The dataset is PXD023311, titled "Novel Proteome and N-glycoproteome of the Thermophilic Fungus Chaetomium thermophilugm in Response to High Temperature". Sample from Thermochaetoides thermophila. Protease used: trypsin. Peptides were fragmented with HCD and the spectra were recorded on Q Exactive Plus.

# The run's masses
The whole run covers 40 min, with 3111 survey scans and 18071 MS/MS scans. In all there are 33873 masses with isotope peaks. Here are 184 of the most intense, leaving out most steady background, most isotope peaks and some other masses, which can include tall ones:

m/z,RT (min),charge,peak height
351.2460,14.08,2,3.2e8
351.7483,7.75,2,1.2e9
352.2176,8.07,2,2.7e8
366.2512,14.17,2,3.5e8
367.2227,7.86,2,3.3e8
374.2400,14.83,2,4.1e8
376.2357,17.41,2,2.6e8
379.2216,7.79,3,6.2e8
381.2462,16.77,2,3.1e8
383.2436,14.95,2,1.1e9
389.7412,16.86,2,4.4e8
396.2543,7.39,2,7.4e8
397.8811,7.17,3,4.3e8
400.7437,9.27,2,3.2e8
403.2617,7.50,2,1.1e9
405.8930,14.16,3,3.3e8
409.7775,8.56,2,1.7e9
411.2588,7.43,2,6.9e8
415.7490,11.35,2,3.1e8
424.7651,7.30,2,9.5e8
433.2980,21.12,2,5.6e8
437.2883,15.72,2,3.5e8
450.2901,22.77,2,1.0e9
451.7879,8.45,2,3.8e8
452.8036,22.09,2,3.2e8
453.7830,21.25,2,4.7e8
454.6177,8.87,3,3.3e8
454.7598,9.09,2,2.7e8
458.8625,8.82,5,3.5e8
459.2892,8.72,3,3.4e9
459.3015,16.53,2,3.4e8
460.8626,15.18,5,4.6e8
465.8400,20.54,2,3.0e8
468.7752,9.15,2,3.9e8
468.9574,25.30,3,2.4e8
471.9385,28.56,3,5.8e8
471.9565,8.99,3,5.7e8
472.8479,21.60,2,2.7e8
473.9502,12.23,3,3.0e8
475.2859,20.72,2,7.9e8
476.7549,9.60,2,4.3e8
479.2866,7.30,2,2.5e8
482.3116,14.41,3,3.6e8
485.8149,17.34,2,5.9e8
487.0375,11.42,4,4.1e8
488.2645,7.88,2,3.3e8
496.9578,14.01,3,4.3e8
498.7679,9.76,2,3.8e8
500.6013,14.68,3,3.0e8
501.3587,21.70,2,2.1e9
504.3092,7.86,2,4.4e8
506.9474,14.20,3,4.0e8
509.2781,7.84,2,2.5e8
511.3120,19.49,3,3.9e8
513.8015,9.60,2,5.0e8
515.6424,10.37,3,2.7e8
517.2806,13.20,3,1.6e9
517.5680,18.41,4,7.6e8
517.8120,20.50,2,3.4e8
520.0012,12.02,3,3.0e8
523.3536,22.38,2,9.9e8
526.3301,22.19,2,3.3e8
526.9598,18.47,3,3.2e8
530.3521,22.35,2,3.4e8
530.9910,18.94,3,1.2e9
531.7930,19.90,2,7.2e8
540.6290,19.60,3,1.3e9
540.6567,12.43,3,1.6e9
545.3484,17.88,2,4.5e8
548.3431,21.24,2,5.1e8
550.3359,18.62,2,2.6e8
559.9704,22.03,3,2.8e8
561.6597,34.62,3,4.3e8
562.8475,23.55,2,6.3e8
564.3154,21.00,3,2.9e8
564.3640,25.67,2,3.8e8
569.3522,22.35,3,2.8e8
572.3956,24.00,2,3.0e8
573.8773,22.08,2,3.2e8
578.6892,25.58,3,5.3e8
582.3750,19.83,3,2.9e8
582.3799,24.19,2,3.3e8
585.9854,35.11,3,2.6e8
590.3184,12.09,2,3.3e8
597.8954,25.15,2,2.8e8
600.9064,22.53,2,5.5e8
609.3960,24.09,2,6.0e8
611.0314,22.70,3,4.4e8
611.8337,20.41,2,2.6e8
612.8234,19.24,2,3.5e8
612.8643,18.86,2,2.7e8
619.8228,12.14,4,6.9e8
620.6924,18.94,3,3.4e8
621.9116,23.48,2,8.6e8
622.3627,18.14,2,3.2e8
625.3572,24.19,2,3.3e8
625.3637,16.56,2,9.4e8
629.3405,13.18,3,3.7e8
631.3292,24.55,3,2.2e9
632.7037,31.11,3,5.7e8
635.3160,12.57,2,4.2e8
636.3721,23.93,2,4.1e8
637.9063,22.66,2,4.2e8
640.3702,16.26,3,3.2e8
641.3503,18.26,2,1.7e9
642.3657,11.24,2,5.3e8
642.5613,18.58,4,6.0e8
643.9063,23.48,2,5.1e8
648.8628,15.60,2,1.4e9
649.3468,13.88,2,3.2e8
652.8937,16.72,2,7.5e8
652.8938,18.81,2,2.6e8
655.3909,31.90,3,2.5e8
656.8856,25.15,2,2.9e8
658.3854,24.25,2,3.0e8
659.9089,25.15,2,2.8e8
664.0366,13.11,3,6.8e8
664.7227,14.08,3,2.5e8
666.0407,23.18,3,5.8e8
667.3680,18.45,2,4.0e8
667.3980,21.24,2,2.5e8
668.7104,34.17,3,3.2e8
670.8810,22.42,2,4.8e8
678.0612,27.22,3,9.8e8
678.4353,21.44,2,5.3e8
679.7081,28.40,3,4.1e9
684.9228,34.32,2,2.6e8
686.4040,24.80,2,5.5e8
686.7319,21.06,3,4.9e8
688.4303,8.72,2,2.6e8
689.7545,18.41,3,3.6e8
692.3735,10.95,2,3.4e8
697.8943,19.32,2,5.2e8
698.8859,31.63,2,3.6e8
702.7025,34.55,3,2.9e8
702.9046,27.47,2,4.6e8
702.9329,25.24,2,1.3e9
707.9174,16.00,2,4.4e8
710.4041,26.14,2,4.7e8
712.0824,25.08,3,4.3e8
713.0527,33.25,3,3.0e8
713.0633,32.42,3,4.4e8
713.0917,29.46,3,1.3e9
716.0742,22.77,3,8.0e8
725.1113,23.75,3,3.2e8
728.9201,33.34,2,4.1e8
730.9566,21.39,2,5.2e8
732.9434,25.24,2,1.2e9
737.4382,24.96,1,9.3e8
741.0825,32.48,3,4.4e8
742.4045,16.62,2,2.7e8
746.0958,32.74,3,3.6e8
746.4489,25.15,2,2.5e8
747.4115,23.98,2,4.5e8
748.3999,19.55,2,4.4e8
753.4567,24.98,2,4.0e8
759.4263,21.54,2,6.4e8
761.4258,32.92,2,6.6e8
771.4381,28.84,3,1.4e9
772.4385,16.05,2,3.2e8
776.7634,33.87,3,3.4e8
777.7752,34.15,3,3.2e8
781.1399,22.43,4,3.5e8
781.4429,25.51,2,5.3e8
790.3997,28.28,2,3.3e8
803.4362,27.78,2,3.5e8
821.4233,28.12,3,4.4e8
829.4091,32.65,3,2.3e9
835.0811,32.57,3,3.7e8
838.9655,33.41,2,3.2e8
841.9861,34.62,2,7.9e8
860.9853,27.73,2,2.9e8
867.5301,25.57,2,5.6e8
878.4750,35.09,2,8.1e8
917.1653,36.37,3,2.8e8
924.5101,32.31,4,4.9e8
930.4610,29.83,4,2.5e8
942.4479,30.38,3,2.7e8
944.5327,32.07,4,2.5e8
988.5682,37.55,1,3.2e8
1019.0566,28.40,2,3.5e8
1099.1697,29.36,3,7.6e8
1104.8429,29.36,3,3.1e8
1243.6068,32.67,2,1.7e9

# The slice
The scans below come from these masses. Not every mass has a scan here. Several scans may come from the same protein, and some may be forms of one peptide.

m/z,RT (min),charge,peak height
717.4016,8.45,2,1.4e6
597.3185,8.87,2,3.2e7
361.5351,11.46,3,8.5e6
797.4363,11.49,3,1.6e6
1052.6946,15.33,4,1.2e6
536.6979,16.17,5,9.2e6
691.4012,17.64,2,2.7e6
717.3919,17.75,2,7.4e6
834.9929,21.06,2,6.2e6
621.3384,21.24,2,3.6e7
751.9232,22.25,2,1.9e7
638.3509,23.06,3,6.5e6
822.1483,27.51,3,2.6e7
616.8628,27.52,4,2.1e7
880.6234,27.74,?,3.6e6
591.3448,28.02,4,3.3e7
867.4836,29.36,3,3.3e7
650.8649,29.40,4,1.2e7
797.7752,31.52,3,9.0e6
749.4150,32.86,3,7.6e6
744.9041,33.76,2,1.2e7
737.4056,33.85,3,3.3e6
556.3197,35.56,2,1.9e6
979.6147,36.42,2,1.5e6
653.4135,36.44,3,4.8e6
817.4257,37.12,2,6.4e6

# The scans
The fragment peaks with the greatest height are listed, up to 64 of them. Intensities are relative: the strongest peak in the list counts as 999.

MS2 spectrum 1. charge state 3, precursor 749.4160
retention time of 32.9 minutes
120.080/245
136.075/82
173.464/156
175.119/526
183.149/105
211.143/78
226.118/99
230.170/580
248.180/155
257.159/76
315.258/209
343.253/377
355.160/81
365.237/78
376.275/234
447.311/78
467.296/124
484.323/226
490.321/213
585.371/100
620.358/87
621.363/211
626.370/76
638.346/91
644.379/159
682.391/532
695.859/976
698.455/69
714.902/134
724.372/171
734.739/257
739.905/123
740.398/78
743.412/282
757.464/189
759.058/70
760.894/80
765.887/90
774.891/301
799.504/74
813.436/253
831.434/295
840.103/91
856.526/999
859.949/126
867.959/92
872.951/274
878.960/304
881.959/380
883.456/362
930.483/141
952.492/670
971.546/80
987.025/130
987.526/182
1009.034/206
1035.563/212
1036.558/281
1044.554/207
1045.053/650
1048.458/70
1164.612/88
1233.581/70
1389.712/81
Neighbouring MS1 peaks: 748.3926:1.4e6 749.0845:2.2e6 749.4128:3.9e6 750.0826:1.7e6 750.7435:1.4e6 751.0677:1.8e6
Peak assignments: {"175.119": "y1", "724.372": "y6", "1035.563": "y9", "1164.612": "y10", "1389.712": "y12", "644.379": "b4", "757.464": "b5", "856.526": "b6", "626.370": "b4-18", "743.412": "precursor-17^3", "355.160": "PQE internal", "120.080": "imm(F)", "230.170": "intact tag", "1036.558": "y9 13C"}
Best candidate: (tmt)-EAITIVPQEPTLFMGTIR with an M+1 precursor, 60%; (tmt)-EAITIVPQ(deam)EPTLFMGTIR, 15%
Deamidation and a 13C precursor both add about 1 Da.

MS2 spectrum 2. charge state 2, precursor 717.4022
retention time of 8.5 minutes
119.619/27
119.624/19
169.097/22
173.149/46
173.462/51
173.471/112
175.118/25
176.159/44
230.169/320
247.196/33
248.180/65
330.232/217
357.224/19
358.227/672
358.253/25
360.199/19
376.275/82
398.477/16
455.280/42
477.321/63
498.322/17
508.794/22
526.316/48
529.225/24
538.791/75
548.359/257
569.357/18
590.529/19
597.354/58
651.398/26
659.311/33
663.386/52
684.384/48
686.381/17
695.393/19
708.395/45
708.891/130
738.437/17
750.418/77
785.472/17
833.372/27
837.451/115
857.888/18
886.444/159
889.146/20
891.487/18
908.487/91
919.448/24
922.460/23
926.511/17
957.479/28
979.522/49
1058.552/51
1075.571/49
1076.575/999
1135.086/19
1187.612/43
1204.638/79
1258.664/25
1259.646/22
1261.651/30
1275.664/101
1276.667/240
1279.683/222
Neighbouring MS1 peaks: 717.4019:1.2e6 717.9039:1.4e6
Peak assignments: {"376.275": "y1", "477.321": "y2", "548.359": "y3", "663.386": "y4", "750.418": "y5", "837.451": "y6", "908.487": "y7", "979.522": "y8", "1076.575": "y9", "538.791": "y9^2", "358.227": "b1", "455.280": "b2", "526.316": "b3", "597.354": "b4", "684.384": "b5", "886.444": "b7", "957.479": "b8", "330.232": "a1", "498.322": "a3", "569.357": "a4", "708.395": "precursor-18^2", "708.891": "precursor-17^2", "169.097": "PA internal", "529.225": "PAASSD internal", "230.169": "intact tag"}
Best candidate: (tmt)-QPAASSDATK(tmt), 99%

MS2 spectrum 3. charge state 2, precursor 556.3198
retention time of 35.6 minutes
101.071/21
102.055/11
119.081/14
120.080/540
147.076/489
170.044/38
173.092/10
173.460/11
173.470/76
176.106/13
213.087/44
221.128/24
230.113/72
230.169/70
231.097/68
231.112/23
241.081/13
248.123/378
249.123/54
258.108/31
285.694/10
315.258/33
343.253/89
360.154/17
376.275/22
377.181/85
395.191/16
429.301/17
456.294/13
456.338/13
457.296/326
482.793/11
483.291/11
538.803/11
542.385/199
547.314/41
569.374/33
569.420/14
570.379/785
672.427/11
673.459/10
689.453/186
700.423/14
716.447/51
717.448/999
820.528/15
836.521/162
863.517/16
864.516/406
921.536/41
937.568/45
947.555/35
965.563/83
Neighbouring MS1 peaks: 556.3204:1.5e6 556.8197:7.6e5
Peak assignments: {"147.076": "y1", "248.123": "y2", "395.191": "y3", "343.253": "b1", "457.296": "b2", "570.379": "b3", "717.448": "b4", "864.516": "b5", "965.563": "b6", "230.113": "y2-18", "231.097": "y2-17", "377.181": "y3-18", "700.423": "b4-17", "947.555": "b6-18", "315.258": "a1", "429.301": "a2", "542.385": "a3", "689.453": "a4", "836.521": "a5", "937.568": "a6", "547.314": "precursor-18^2", "221.128": "FT-28 internal", "231.112": "FT-18 internal", "249.123": "FT internal", "101.071": "imm(Q)", "120.080": "imm(F)", "230.169": "intact tag"}
Best candidate: (tmt)-LNLFFTQ, 99%

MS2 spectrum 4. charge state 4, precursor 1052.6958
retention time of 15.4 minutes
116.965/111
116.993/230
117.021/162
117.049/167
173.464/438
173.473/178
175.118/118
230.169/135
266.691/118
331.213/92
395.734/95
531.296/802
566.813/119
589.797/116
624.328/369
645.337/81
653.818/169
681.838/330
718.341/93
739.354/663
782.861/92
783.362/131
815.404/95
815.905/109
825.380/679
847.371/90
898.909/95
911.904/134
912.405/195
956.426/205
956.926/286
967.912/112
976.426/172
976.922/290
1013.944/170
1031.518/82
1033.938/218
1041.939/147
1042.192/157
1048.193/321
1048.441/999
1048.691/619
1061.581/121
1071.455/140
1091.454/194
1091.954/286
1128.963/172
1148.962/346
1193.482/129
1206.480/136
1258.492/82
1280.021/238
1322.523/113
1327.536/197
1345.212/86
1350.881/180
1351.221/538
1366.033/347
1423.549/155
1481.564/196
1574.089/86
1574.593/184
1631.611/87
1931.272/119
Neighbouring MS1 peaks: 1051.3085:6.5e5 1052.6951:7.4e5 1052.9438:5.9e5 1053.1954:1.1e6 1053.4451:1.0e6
Peak assignments: {"175.118": "y1", "266.691": "y2^2", "331.213": "y3^2", "395.734": "y4^2", "653.818": "y8^2", "718.341": "y9^2", "782.861": "y10^2", "847.371": "y11^2", "911.904": "y12^2", "976.426": "y13^2", "1033.938": "y14^2", "1091.454": "y15^2", "1148.962": "y16^2", "1206.480": "y17^2", "1280.021": "y18^2", "1366.033": "y20^2", "1423.549": "y21^2", "1574.089": "y24^2", "1631.611": "y25^2", "1061.581": "b5", "531.296": "b5^2", "566.813": "b6^2", "624.328": "b7^2", "681.838": "b8^2", "739.354": "b9^2", "825.380": "b11^2", "898.909": "b12^2", "956.426": "b13^2", "1013.944": "b14^2", "1071.455": "b15^2", "1128.963": "b16^2", "1193.482": "b17^2", "1322.523": "b19^2", "1345.212": "b28^3", "1031.518": "y6-17", "967.912": "y13-17^2", "1048.193": "precursor-18^4", "1048.441": "precursor-17^4", "230.169": "intact tag", "783.362": "y10^2 13C", "912.405": "y12^2 13C", "956.926": "b13^2 13C", "976.922": "y13^2 13C", "1048.691": "precursor-17^4 13C", "1091.954": "y15^2 13C", "1574.593": "y24^2 13C"}
Best candidate: (tmt)-EK(tmt)TEDADDDGDFDDDDEEEEEEEEEEEK(tmt)R, 99%

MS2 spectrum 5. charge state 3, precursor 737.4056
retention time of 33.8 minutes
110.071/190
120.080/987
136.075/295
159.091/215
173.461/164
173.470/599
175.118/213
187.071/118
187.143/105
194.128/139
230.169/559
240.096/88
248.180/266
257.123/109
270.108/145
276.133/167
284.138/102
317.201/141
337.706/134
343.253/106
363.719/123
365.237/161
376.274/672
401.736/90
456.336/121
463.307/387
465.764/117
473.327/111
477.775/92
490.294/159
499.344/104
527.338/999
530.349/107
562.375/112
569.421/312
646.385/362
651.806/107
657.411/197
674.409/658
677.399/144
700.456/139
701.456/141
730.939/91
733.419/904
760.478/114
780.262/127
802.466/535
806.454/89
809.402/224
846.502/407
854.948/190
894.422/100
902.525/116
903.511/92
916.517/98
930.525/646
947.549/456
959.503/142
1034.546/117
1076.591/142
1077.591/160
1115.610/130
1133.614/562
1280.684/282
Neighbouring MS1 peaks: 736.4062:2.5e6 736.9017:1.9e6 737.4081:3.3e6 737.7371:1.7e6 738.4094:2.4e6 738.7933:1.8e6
Peak assignments: {"175.118": "y1", "490.294": "y4", "646.385": "y6", "733.419": "y7", "846.502": "y8", "947.549": "y9", "1076.591": "y10", "1133.614": "y11", "1280.684": "y12", "317.201": "b1", "527.338": "b3", "674.409": "b4", "802.466": "b5", "930.525": "b6", "1077.591": "b7", "465.764": "y9-17^2", "1115.610": "y11-18", "499.344": "a3", "902.525": "a6", "187.071": "GE internal", "257.123": "QQ internal", "276.133": "FQ internal", "120.080": "imm(F)", "230.169": "intact tag"}
Best candidate: (tmt)-SPLFQQFGETLSGVTTIR, 99%

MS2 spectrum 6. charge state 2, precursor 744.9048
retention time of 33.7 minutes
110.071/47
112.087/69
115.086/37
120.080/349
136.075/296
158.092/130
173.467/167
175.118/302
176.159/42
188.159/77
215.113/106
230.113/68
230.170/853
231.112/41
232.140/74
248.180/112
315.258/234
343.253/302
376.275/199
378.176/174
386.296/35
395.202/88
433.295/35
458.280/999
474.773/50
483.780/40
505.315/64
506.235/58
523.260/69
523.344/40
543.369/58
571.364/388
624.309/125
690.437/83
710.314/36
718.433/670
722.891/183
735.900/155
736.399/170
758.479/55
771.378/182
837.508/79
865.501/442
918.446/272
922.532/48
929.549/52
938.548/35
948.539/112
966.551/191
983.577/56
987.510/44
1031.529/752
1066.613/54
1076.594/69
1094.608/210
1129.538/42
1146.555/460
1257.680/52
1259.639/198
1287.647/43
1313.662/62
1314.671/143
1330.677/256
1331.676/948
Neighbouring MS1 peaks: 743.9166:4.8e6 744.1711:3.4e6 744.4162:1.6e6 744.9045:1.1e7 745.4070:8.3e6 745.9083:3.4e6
Peak assignments: {"175.118": "y1", "232.140": "y2", "395.202": "y3", "523.260": "y4", "624.309": "y5", "771.378": "y6", "918.446": "y7", "1031.529": "y8", "1146.555": "y9", "343.253": "b1", "458.280": "b2", "571.364": "b3", "718.433": "b4", "865.501": "b5", "966.551": "b6", "1094.608": "b7", "1257.680": "b8", "158.092": "y1-17", "215.113": "y2-17", "378.176": "y3-17", "506.235": "y4-17", "1129.538": "y9-17", "948.539": "b6-18", "1076.594": "b7-18", "315.258": "a1", "543.369": "a3", "690.437": "a4", "837.508": "a5", "938.548": "a6", "1066.613": "a7", "735.900": "precursor-18^2", "230.113": "TQ internal", "112.087": "imm(R-17)", "120.080": "imm(F)", "136.075": "imm(Y)", "230.170": "intact tag", "736.399": "precursor-18^2 13C"}
Best candidate: (tmt)-LN(deam)LFFTQYGR, 99%

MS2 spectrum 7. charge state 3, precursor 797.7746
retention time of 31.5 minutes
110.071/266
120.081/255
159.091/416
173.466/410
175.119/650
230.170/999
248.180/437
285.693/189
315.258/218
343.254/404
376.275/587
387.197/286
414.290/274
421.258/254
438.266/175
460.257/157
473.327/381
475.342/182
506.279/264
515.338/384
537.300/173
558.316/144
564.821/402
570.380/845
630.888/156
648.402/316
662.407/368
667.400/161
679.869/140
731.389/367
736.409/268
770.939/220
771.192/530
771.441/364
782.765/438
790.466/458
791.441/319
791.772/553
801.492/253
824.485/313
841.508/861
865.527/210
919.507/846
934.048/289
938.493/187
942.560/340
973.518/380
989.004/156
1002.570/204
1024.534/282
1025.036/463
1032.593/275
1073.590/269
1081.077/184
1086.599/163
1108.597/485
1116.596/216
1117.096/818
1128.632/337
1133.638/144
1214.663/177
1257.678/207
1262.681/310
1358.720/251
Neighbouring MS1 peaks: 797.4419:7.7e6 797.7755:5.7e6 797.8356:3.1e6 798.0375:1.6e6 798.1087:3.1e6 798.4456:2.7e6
Peak assignments: {"175.119": "y1", "387.197": "y3", "841.508": "y5", "421.258": "y5^2", "942.560": "y6", "1128.632": "y7", "564.821": "y7^2", "1257.678": "y8", "1358.720": "y9", "679.869": "y9^2", "736.409": "y10^2", "938.493": "y13^2", "1024.534": "y15^2", "343.254": "b1", "414.290": "b2", "515.338": "b3", "662.407": "b4", "790.466": "b5", "919.507": "b6", "1032.593": "b7", "1133.638": "b8", "1262.681": "b9", "1002.570": "b13^2", "1108.597": "b15^2", "824.485": "y5-17", "315.258": "a1", "791.441": "precursor-18^3", "791.772": "precursor-17^3", "667.400": "PK(tmt)PD internal", "120.081": "imm(F)", "159.091": "imm(W)", "230.170": "intact tag", "1025.036": "y15^2 13C"}
Best candidate: (tmt)-LATFQELTEWTPK(tmt)PDR with an M+1 precursor, 99%

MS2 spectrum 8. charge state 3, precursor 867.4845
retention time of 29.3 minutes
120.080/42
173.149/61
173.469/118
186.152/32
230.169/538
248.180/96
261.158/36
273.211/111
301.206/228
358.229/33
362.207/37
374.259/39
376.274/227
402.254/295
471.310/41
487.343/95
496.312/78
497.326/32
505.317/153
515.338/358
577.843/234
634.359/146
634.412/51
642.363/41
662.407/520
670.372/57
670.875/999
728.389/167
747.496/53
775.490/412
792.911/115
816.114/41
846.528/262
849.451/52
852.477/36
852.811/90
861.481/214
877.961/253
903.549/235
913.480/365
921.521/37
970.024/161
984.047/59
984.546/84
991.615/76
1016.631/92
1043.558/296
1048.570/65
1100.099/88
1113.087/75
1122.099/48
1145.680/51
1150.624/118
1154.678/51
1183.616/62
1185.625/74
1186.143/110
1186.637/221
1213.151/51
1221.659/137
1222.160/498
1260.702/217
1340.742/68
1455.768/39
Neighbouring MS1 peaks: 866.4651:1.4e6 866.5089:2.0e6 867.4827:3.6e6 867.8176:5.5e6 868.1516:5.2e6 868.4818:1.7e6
Peak assignments: {"376.274": "y1", "505.317": "y2", "634.359": "y3", "991.615": "y4", "496.312": "y4^2", "1154.678": "y5", "577.843": "y5^2", "642.363": "y6^2", "1340.742": "y7", "670.875": "y7^2", "1455.768": "y8", "728.389": "y8^2", "792.911": "y9^2", "849.451": "y10^2", "877.961": "y11^2", "913.480": "y12^2", "970.024": "y13^2", "1043.558": "y14^2", "1100.099": "y15^2", "1150.624": "y16^2", "301.206": "b1", "402.254": "b2", "515.338": "b3", "662.407": "b4", "775.490": "b5", "846.528": "b6", "903.549": "b7", "1016.631": "b8", "1145.680": "b9", "1260.702": "b10", "984.047": "b14^2", "1048.570": "b15^2", "1113.087": "b16^2", "497.326": "b3-18", "273.211": "a1", "374.259": "a2", "487.343": "a3", "634.412": "a4", "747.496": "a5", "861.481": "precursor-18^3", "261.158": "IF internal", "362.207": "TIF internal", "120.080": "imm(F)", "230.169": "intact tag", "984.546": "b14^2 13C"}
Best candidate: (tmt)-ATIFIAGIEDGEYK(tmt)EEK(tmt), 99%

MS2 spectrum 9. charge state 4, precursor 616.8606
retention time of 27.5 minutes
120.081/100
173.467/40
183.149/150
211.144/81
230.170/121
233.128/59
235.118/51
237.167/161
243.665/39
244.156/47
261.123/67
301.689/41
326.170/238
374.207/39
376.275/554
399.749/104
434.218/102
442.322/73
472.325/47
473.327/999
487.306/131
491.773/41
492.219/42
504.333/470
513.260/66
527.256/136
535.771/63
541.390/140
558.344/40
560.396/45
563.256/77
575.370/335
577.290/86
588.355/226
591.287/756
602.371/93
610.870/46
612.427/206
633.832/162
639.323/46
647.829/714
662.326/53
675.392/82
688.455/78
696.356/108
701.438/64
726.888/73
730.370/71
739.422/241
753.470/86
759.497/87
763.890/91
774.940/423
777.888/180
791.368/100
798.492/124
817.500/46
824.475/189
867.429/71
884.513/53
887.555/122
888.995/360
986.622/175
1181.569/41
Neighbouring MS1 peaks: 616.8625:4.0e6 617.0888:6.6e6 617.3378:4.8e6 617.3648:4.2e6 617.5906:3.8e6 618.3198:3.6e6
Peak assignments: {"376.275": "y1", "504.333": "y2", "575.370": "y3", "688.455": "y4", "817.500": "y5", "442.322": "b2", "541.390": "b3", "612.427": "b4", "759.497": "b5", "887.555": "b7", "986.622": "b8", "610.870": "b10^2", "675.392": "b11^2", "739.422": "b12^2", "774.940": "b13^2", "824.475": "b14^2", "888.995": "b15^2", "487.306": "y2-17", "244.156": "y2-17^2", "492.219": "PHEQ internal", "563.256": "PHEQA internal", "662.326": "PHEQAV internal", "120.081": "imm(F)", "230.170": "intact tag"}
Best candidate: (tmt)-IVVAFAGVPHEQAVELAQK(tmt), 99%
Likely interfering peptide: (tmt)-AYHEHWQIPYLPLDPK(tmt) [z=4] - y2 473.327, y3 588.355, y4 701.438, b4 730.370, y5 798.492, b5 867.429, b7 1181.569

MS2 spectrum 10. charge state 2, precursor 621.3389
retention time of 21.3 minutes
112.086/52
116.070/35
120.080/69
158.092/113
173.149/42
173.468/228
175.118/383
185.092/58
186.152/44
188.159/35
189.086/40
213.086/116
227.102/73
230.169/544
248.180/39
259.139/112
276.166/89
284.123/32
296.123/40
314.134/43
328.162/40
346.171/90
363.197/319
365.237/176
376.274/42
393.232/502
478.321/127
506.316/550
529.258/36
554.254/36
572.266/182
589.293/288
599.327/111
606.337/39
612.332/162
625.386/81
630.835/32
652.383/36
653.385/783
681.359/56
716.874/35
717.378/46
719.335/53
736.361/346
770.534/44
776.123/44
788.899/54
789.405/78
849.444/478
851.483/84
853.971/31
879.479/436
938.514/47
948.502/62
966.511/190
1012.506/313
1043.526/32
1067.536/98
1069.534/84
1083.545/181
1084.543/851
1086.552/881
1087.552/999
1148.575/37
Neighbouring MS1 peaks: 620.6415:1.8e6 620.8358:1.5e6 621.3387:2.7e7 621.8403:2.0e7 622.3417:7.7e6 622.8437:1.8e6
Peak assignments: {"175.118": "y1", "276.166": "y2", "363.197": "y3", "589.293": "y5", "736.361": "y6", "849.444": "y7", "393.232": "b1", "506.316": "b2", "653.385": "b3", "879.479": "b5", "966.511": "b6", "158.092": "y1-17", "259.139": "y2-17", "346.171": "y3-17", "572.266": "y5-17", "719.335": "y6-17", "948.502": "b6-18", "365.237": "a1", "478.321": "a2", "625.386": "a3", "851.483": "a5", "938.514": "a6", "612.332": "precursor-18^2", "189.086": "ST internal", "227.102": "PE internal", "296.123": "PES-18 internal", "314.134": "PES internal", "112.086": "imm(R-17)", "120.080": "imm(F)", "230.169": "intact tag"}
Best candidate: (tmt)-YIFPESTR, 99%

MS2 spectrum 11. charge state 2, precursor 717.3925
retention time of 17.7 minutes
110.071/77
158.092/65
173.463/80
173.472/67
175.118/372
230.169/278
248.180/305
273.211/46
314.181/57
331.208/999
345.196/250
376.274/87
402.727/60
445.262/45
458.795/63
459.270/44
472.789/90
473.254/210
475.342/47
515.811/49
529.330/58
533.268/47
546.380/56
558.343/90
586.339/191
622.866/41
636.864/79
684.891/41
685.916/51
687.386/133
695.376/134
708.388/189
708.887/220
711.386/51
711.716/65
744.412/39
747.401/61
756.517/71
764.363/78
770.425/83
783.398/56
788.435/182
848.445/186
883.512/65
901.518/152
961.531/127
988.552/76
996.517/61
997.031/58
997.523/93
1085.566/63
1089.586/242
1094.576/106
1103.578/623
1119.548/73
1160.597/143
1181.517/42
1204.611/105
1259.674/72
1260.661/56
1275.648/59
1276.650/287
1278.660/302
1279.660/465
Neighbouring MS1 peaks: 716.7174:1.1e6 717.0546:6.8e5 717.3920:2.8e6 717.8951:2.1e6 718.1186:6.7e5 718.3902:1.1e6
Peak assignments: {"175.118": "y1", "331.208": "y3", "533.268": "y5", "747.401": "y7", "848.445": "y8", "961.531": "y9", "1089.586": "y10", "345.196": "b1", "473.254": "b2", "586.339": "b3", "687.386": "b4", "788.435": "b5", "901.518": "b6", "988.552": "b7", "1103.578": "b8", "1160.597": "b9", "1259.674": "b10", "158.092": "y1-17", "314.181": "y3-17", "770.425": "b5-18", "883.512": "b6-18", "1085.566": "b8-18", "445.262": "a2", "558.343": "a3", "708.388": "precursor-18^2", "230.169": "intact tag", "708.887": "precursor-18^2 13C"}
Best candidate: (tmt)-DQITTLSN(deam)GVR, 99%

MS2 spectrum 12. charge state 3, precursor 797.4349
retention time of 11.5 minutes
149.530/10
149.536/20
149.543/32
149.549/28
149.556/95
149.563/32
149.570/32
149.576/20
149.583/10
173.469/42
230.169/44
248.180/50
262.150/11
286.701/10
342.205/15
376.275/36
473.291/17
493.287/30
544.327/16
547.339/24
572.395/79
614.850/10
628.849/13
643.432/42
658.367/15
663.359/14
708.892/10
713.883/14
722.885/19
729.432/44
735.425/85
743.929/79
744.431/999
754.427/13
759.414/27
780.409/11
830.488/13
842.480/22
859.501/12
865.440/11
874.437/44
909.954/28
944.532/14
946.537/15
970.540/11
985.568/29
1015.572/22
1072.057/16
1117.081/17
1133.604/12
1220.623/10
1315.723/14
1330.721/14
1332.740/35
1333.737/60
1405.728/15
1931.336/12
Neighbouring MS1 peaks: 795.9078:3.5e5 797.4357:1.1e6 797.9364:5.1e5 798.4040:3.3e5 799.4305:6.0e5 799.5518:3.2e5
Peak assignments: {"376.275": "y1", "572.395": "y3", "286.701": "y3^2", "643.432": "y4", "859.501": "y6", "946.537": "y7", "1405.728": "y12", "985.568": "b8", "493.287": "b8^2", "628.849": "b11^2", "722.885": "b13^2", "874.437": "b16^2", "909.954": "b17^2", "842.480": "y6-17", "663.359": "b12-18^2", "713.883": "b13-18^2", "865.440": "b16-18^2", "230.169": "intact tag"}
Best candidate: TK(tmt)SPSSPAPSSSTSTDAPVK(tmt), 50%

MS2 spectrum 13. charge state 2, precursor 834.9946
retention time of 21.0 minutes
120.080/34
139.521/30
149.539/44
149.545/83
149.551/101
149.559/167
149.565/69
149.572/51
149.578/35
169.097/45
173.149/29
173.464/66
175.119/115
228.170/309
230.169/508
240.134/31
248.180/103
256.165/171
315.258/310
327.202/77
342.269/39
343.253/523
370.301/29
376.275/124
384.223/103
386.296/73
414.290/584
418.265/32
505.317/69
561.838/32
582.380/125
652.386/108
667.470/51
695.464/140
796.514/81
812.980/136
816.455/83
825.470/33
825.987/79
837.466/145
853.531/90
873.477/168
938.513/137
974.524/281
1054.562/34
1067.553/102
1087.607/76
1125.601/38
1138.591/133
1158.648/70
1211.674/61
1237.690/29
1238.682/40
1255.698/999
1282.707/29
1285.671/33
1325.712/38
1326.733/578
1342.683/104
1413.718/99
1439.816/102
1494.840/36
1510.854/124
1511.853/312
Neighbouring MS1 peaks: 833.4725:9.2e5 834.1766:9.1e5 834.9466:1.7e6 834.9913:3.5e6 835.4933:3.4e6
Peak assignments: {"175.119": "y1", "816.455": "y8", "873.477": "y9", "974.524": "y10", "1087.607": "y11", "1158.648": "y12", "1255.698": "y13", "1326.733": "y14", "343.253": "b1", "414.290": "b2", "582.380": "b4", "695.464": "b5", "796.514": "b6", "853.531": "b7", "1237.690": "y13-18", "1238.682": "y13-17", "315.258": "a1", "386.296": "a2", "667.470": "a5", "825.987": "precursor-18^2", "169.097": "AP internal", "240.134": "APA internal", "230.169": "intact tag"}
Best candidate: (tmt)-IAPAITGPATSTIAR, 99%

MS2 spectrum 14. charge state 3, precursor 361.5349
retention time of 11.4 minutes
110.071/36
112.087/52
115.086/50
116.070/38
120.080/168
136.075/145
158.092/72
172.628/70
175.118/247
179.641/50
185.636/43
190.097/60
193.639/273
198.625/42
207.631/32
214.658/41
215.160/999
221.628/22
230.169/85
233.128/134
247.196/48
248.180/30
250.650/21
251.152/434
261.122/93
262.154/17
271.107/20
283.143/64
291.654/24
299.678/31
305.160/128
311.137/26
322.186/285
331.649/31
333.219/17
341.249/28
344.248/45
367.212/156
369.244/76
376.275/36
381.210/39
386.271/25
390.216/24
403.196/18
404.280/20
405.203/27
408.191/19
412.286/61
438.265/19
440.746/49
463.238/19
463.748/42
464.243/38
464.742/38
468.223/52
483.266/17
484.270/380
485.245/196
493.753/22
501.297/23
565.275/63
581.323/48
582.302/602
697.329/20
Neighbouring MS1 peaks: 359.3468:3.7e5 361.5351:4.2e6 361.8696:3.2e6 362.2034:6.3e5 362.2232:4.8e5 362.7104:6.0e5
Peak assignments: {"175.118": "y1", "322.186": "y2", "485.245": "y3", "582.302": "y4", "291.654": "y4^2", "158.092": "y1-17", "305.160": "y2-17", "468.223": "y3-17", "565.275": "y4-17", "283.143": "y4-17^2", "403.196": "AAPY internal", "408.191": "PYF internal", "112.087": "imm(R-17)", "120.080": "imm(F)", "136.075": "imm(Y)", "230.169": "intact tag"}
Best candidate: (tmt)-EAAPYFR, 45%

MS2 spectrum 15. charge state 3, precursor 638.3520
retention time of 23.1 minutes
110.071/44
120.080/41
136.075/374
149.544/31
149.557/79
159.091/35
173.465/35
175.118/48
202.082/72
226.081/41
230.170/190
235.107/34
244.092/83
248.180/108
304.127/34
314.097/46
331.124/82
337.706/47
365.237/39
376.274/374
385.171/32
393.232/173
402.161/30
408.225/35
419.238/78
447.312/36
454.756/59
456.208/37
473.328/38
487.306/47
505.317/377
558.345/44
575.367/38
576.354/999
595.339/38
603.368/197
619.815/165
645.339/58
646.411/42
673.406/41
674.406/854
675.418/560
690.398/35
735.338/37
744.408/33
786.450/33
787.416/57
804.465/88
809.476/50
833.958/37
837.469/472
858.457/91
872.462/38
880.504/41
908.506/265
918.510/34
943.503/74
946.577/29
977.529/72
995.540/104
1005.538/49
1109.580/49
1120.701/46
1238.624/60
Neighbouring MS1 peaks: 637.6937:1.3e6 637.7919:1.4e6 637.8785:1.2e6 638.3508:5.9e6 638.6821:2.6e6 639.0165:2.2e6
Peak assignments: {"376.274": "y1", "505.317": "y2", "576.354": "y3", "675.418": "y4", "804.465": "y5", "918.510": "y6", "1005.538": "y7", "393.232": "b1", "603.368": "b3", "674.406": "b4", "837.469": "b5", "908.506": "b6", "995.540": "b7", "1109.580": "b8", "1238.624": "b9", "487.306": "y2-18", "558.345": "y3-18", "786.450": "y5-18", "977.529": "b7-18", "365.237": "a1", "646.411": "a4", "809.476": "a5", "202.082": "SN internal", "226.081": "NE-18 internal", "235.107": "AY internal", "244.092": "NE internal", "331.124": "SNE internal", "402.161": "ASNE internal", "136.075": "imm(Y)", "230.170": "intact tag"}
Best candidate: (tmt)-YPIAYASNEVAEK(tmt), 99%

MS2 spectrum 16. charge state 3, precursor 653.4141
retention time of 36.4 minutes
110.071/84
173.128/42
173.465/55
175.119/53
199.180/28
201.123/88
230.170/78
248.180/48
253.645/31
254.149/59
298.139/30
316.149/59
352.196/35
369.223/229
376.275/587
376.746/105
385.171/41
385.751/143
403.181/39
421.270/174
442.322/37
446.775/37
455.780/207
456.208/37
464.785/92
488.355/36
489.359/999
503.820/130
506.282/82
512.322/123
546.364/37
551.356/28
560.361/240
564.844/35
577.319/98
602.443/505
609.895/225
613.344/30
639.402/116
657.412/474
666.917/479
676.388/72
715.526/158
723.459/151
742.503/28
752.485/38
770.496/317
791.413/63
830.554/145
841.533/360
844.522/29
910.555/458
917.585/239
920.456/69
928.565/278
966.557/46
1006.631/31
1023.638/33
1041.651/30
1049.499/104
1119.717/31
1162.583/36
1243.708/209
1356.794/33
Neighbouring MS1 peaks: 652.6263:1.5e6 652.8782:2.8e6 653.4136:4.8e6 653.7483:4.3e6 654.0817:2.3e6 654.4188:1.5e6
Peak assignments: {"376.275": "y1", "489.359": "y2", "602.443": "y3", "715.526": "y4", "830.554": "y5", "917.585": "y6", "442.322": "b2", "657.412": "b5", "770.496": "b6", "841.533": "b7", "928.565": "b8", "1041.651": "b9", "1243.708": "b11", "1356.794": "b12", "639.402": "b5-18", "752.485": "b6-18", "910.555": "b8-18", "1023.638": "b9-18", "742.503": "a6", "173.128": "SL-28 internal", "201.123": "SL internal", "298.139": "LSD-18 internal", "316.149": "LSD internal", "403.181": "SLSD internal", "230.170": "intact tag"}
Best candidate: (tmt)-VIGGTIASLSDLILK(tmt), 99%

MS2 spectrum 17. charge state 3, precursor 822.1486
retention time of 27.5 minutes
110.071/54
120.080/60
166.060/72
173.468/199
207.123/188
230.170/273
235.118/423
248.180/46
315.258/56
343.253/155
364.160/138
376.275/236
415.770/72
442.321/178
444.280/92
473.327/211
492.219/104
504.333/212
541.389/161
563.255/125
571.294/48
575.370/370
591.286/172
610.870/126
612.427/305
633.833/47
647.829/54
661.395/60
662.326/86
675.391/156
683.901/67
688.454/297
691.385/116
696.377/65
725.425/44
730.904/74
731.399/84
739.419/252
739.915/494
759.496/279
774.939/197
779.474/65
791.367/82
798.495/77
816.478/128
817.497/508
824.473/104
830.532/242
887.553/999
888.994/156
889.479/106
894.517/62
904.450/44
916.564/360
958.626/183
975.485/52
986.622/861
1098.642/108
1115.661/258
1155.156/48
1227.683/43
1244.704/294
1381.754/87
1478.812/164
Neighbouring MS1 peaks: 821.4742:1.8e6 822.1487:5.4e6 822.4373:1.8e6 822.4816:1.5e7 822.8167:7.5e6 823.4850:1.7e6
The same neutral mass as scan 9, at another charge and at about the same time. Recurring here: scan 9's b13^2, b14^2, b15^2, y1, y2, y3, y4 and y5.
Peak assignments: {"376.275": "y1", "504.333": "y2", "575.370": "y3", "688.454": "y4", "817.497": "y5", "916.564": "y6", "1115.661": "y8", "1244.704": "y9", "1381.754": "y10", "691.385": "y10^2", "1478.812": "y11", "739.915": "y11^2", "343.253": "b1", "442.321": "b2", "541.389": "b3", "612.427": "b4", "759.496": "b5", "830.532": "b6", "887.553": "b7", "986.622": "b8", "610.870": "b10^2", "675.391": "b11^2", "739.419": "b12^2", "774.939": "b13^2", "824.473": "b14^2", "888.994": "b15^2", "1098.642": "y8-17", "1227.683": "y9-17", "731.399": "y11-17^2", "730.904": "b12-17^2", "315.258": "a1", "958.626": "a8", "816.478": "precursor-17^3", "207.123": "PH-28 internal", "235.118": "PH internal", "364.160": "PHE internal", "492.219": "PHEQ internal", "563.255": "PHEQA internal", "662.326": "PHEQAV internal", "110.071": "imm(H)", "120.080": "imm(F)", "230.170": "intact tag"}
Best candidate: (tmt)-IVVAFAGVPHEQAVELAQK(tmt), 99%

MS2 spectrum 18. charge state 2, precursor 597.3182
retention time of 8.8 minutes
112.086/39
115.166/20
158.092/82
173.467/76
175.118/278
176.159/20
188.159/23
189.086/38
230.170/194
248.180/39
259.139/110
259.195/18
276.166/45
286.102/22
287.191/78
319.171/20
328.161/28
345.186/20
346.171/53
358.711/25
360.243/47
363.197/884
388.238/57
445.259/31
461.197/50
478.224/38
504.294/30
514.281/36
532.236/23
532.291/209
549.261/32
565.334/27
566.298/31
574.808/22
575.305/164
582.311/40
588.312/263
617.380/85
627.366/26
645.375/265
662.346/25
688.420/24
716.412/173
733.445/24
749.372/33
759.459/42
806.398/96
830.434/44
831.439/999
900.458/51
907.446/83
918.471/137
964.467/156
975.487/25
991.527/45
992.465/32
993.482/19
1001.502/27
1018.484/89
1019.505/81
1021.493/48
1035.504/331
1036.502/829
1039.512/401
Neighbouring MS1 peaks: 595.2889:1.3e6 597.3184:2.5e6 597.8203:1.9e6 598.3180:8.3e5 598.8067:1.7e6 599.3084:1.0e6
Peak assignments: {"175.118": "y1", "276.166": "y2", "363.197": "y3", "478.224": "y4", "549.261": "y5", "662.346": "y6", "749.372": "y7", "806.398": "y8", "907.446": "y9", "287.191": "b1", "388.238": "b2", "445.259": "b3", "532.291": "b4", "645.375": "b5", "716.412": "b6", "831.439": "b7", "918.471": "b8", "158.092": "y1-17", "259.139": "y2-17", "345.186": "y3-18", "346.171": "y3-17", "461.197": "y4-17", "532.236": "y5-17", "514.281": "b4-18", "627.366": "b5-18", "900.458": "b8-18", "1001.502": "b9-18", "259.195": "a1", "360.243": "a2", "504.294": "a4", "617.380": "a5", "688.420": "a6", "588.312": "precursor-18^2", "189.086": "ST internal", "112.086": "imm(R-17)", "230.170": "intact tag"}
Best candidate: (tmt)-GTGSIADSTR, 99%

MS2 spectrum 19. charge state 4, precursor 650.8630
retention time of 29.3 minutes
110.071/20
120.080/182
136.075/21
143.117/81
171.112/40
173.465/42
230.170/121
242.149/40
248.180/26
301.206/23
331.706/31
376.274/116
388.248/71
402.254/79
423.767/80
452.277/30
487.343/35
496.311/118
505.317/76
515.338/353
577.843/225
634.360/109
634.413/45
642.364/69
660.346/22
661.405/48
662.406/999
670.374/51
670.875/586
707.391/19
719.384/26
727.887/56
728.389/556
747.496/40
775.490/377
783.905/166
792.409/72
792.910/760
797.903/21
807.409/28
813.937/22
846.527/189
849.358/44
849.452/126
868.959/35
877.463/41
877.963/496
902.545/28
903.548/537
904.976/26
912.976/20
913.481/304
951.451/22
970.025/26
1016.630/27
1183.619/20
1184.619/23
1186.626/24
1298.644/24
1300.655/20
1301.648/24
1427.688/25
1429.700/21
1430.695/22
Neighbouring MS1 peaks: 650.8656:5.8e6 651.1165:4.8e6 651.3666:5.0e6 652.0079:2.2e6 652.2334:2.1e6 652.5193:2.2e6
The same neutral mass as scan 8, at another charge and at about the same time. Shared peaks include that scan's y6^2, y7^2, y8^2, y9^2, y10^2, y11^2, y12^2 and y13^2.
Peak assignments: {"376.274": "y1", "505.317": "y2", "634.360": "y3", "496.311": "y4^2", "577.843": "y5^2", "642.364": "y6^2", "670.875": "y7^2", "728.389": "y8^2", "792.910": "y9^2", "849.452": "y10^2", "877.963": "y11^2", "913.481": "y12^2", "970.025": "y13^2", "301.206": "b1", "402.254": "b2", "515.338": "b3", "662.406": "b4", "775.490": "b5", "846.527": "b6", "903.548": "b7", "1016.630": "b8", "719.384": "y8-18^2", "783.905": "y9-18^2", "868.959": "y11-18^2", "904.976": "y12-17^2", "487.343": "a3", "634.413": "a4", "747.496": "a5", "143.117": "GI-28 internal", "171.112": "GI internal", "242.149": "IAG internal", "707.391": "GEYK(tmt) internal", "120.080": "imm(F)", "136.075": "imm(Y)", "230.170": "intact tag"}
Best candidate: (tmt)-ATIFIAGIEDGEYK(tmt)EEK(tmt), 99%

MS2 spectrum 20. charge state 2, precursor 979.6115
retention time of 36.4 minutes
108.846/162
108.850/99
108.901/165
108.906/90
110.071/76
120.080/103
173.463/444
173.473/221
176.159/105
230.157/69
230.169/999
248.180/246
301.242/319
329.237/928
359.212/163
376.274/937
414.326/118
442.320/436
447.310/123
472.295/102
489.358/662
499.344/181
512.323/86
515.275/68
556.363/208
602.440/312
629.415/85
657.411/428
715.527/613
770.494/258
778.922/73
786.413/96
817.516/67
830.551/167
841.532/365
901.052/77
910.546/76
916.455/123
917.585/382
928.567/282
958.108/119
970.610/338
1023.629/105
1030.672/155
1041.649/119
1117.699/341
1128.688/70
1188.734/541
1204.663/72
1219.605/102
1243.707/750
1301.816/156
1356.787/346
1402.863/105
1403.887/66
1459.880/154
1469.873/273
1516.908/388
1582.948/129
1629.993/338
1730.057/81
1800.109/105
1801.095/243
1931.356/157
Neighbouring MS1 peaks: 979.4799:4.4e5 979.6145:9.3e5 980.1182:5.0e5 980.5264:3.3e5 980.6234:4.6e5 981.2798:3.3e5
The same neutral mass as scan 16, at another charge and at about the same time. The peaks in common include that scan's b11, b12, y1, y2, y3, y4, y5 and y6.
Peak assignments: {"376.274": "y1", "489.358": "y2", "602.440": "y3", "715.527": "y4", "830.551": "y5", "917.585": "y6", "1030.672": "y7", "1117.699": "y8", "1188.734": "y9", "1301.816": "y10", "1402.863": "y11", "1459.880": "y12", "1516.908": "y13", "1629.993": "y14", "329.237": "b1", "442.320": "b2", "499.344": "b3", "556.363": "b4", "657.411": "b5", "770.494": "b6", "841.532": "b7", "928.567": "b8", "1041.649": "b9", "1128.688": "b10", "1243.707": "b11", "1356.787": "b12", "1469.873": "b13", "1582.948": "b14", "910.546": "b8-18", "1023.629": "b9-18", "301.242": "a1", "414.326": "a2", "629.415": "a5", "970.610": "precursor-18^2", "230.169": "intact tag"}
Best candidate: (tmt)-VIGGTIASLSDLILK(tmt), 90%

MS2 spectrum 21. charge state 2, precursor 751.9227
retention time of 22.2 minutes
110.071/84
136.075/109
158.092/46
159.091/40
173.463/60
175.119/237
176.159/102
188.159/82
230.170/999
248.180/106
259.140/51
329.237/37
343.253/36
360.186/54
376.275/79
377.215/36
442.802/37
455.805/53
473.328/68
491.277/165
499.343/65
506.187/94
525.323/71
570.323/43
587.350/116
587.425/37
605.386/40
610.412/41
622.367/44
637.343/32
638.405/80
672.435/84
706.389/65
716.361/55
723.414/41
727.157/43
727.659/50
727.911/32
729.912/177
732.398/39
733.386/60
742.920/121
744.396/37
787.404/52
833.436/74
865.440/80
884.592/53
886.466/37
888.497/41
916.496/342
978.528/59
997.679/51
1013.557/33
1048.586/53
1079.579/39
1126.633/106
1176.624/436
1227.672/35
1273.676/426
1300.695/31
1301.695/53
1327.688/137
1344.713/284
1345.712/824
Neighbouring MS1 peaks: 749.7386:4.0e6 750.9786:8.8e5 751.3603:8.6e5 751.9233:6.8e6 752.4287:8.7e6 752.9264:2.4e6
Peak assignments: {"175.119": "y1", "377.215": "y3", "587.350": "y5", "865.440": "y7", "978.528": "y8", "1079.579": "y9", "1176.624": "y10", "525.323": "b3", "638.405": "b4", "916.496": "b6", "1013.557": "b7", "1126.633": "b8", "1227.672": "b9", "158.092": "y1-17", "259.140": "y2-17", "360.186": "y3-17", "570.323": "y5-17", "732.398": "y6-18", "733.386": "y6-17", "610.412": "a4", "888.497": "a6", "742.920": "precursor-18^2", "136.075": "imm(Y)", "230.170": "intact tag"}
Best candidate: (tmt)-PPTIDYPLTTR, 99%

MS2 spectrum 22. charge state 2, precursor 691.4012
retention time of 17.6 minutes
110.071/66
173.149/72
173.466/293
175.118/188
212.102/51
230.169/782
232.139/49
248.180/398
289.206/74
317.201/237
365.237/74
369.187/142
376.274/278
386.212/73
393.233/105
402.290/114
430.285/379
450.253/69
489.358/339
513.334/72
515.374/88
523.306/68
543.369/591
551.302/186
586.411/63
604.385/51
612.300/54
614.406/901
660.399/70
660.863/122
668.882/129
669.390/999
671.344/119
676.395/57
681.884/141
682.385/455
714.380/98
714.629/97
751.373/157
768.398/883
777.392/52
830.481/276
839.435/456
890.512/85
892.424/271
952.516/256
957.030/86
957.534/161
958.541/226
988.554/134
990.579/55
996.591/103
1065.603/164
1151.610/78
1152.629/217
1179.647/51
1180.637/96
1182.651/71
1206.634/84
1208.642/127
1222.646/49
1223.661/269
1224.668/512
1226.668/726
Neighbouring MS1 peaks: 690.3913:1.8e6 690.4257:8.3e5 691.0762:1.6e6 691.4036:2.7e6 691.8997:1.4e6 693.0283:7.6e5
Peak assignments: {"175.118": "y1", "386.212": "y3", "671.344": "y6", "768.398": "y7", "839.435": "y8", "952.516": "y9", "1065.603": "y10", "317.201": "b1", "430.285": "b2", "543.369": "b3", "614.406": "b4", "996.591": "b8", "369.187": "y3-17", "751.373": "y7-17", "289.206": "a1", "402.290": "a2", "515.374": "a3", "586.411": "a4", "230.169": "intact tag"}
Best candidate: (tmt)-SLLAPPSTPNR, 99%

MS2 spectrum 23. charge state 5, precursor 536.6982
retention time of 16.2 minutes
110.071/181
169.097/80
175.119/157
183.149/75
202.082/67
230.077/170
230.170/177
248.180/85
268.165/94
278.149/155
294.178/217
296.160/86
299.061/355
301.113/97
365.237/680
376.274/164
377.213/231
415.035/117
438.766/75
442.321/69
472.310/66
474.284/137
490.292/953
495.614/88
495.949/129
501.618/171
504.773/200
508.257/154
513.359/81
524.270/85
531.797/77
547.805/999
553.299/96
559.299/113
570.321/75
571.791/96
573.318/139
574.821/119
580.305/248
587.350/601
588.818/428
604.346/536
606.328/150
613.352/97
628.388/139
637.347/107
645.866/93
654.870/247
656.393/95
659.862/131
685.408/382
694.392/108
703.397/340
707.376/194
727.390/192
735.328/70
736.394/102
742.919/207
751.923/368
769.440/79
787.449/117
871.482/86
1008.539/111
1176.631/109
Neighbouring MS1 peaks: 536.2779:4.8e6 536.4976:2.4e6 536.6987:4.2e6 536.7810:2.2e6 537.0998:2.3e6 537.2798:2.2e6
Peak assignments: {"175.119": "y1", "377.213": "y3", "490.292": "y4", "587.350": "y5", "294.178": "y5^2", "1176.631": "y10", "588.818": "y10^2", "637.347": "y11^2", "703.397": "b9^2", "751.923": "b10^2", "501.618": "b10^3", "570.321": "y5-17", "580.305": "y10-17^2", "694.392": "b9-18^2", "742.919": "b10-18^2", "278.149": "PPT-18 internal", "296.160": "PPT internal", "524.270": "PPTID internal", "110.071": "imm(H)", "230.170": "intact tag"}
Best candidate: (tmt)-NDAVNK(tmt)HPAPPTIDYPLTTR with an M+1 precursor, 60%

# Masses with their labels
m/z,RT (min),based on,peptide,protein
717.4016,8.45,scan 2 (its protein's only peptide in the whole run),(tmt)-QPAASSDATK(tmt),Copper-exporting ATPase-like protein (G0S8T9) (rests on one peptide)
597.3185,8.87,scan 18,(tmt)-GTGSIADSTR,Uncharacterized protein (G0S1E0)
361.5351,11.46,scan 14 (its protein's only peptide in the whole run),(tmt)-EAAPYFR (only a guess),"3-oxoacyl-[acyl-carrier-protein] reductase (G0S3S6), if the peptide is right (rests on one peptide)"
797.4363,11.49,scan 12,TK(tmt)SPSSPAPSSSTSTDAPVK(tmt) (uncertain),"Uncharacterized protein (G0S1E0), if the peptide is right"
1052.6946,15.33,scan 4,(tmt)-EK(tmt)TEDADDDGDFDDDDEEEEEEEEEEEK(tmt)R,Putative heat shock protein (G0RZX9)
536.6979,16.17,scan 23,(tmt)-NDAVNK(tmt)HPAPPTIDYPLTTR with an M+1 precursor (uncertain),"Uncharacterized protein (G0S1G8), if the peptide is right"
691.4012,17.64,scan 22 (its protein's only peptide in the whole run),(tmt)-SLLAPPSTPNR,Bacteriophage T5 Orf172 DNA-binding domain-containing protein (G0SH50) (rests on one peptide)
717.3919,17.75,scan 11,(tmt)-DQITTLSN(deam)GVR,Mitochondrial-processing peptidase subunit alpha (G0S6M9)
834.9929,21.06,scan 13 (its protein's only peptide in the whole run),(tmt)-IAPAITGPATSTIAR,BHLH domain-containing protein (G0S073) (rests on one peptide)
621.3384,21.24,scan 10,(tmt)-YIFPESTR,Putative heat shock protein (G0RZX9)
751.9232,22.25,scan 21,(tmt)-PPTIDYPLTTR,Uncharacterized protein (G0S1G8)
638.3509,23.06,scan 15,(tmt)-YPIAYASNEVAEK(tmt),Glutathione S-transferase-like protein (G0SGH6)
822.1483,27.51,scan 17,(tmt)-IVVAFAGVPHEQAVELAQK(tmt),Mitochondrial-processing peptidase subunit alpha (G0S6M9)
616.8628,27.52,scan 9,(tmt)-IVVAFAGVPHEQAVELAQK(tmt),Mitochondrial-processing peptidase subunit alpha (G0S6M9)
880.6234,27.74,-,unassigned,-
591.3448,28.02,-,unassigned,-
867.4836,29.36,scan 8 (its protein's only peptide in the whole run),(tmt)-ATIFIAGIEDGEYK(tmt)EEK(tmt),type I protein arginine methyltransferase (G0SDS0) (rests on one peptide)
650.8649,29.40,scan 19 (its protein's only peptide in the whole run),(tmt)-ATIFIAGIEDGEYK(tmt)EEK(tmt),type I protein arginine methyltransferase (G0SDS0) (rests on one peptide)
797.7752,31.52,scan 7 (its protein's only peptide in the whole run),(tmt)-LATFQELTEWTPK(tmt)PDR with an M+1 precursor,Copper-exporting ATPase-like protein (G0S8T9) (rests on one peptide)
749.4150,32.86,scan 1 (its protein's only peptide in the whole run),(tmt)-EAITIVPQEPTLFMGTIR with an M+1 precursor (uncertain),"Putative ATP-binding cassette (ABC) transporter protein (G0SHC7), if the peptide is right (rests on one peptide)"
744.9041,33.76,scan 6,(tmt)-LN(deam)LFFTQYGR,Uncharacterized protein (G0S1G8)
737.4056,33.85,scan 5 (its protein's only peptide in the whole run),(tmt)-SPLFQQFGETLSGVTTIR,Putative ATP-binding cassette (ABC) transporter protein (G0SHC7) (rests on one peptide)
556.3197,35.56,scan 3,(tmt)-LNLFFTQ,Uncharacterized protein (G0S1G8)
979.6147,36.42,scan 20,(tmt)-VIGGTIASLSDLILK(tmt),Glutathione S-transferase-like protein (G0SGH6)
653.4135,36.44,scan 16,(tmt)-VIGGTIASLSDLILK(tmt),Glutathione S-transferase-like protein (G0SGH6)
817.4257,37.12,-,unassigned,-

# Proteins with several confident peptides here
- Scans 2 and 7: 2 peptides of Copper-exporting ATPase-like protein (CTHT_0043360, G0S8T9, Chaetomium thermophilum). These scans cover residues 1590-1605 and 1748-1757 of its 2003 residues.
- Scans 3, 6 and 21: 3 peptides of Uncharacterized protein (CTHT_0013550, G0S1G8, Chaetomium thermophilum). These scans cover residues 17-27 and 256-265 of its 291 residues. Scan 23 may belong here too.
- Scans 4 and 10: 2 peptides of Putative heat shock protein (CTHT_0008010, G0RZX9, Chaetomium thermophilum). These scans cover residues 366-373 and 495-523 of its 578 residues.
- Scans 9, 11 and 17: 2 peptides of Mitochondrial-processing peptidase subunit alpha (CTHT_0026780, G0S6M9, Chaetomium thermophilum). These scans cover residues 47-57 and 228-246 of its 568 residues.
- Scans 15, 16 and 20: 2 peptides of Glutathione S-transferase-like protein (CTHT_0066360, G0SGH6, Chaetomium thermophilum). These scans cover residues 43-55 and 121-135 of its 149 residues.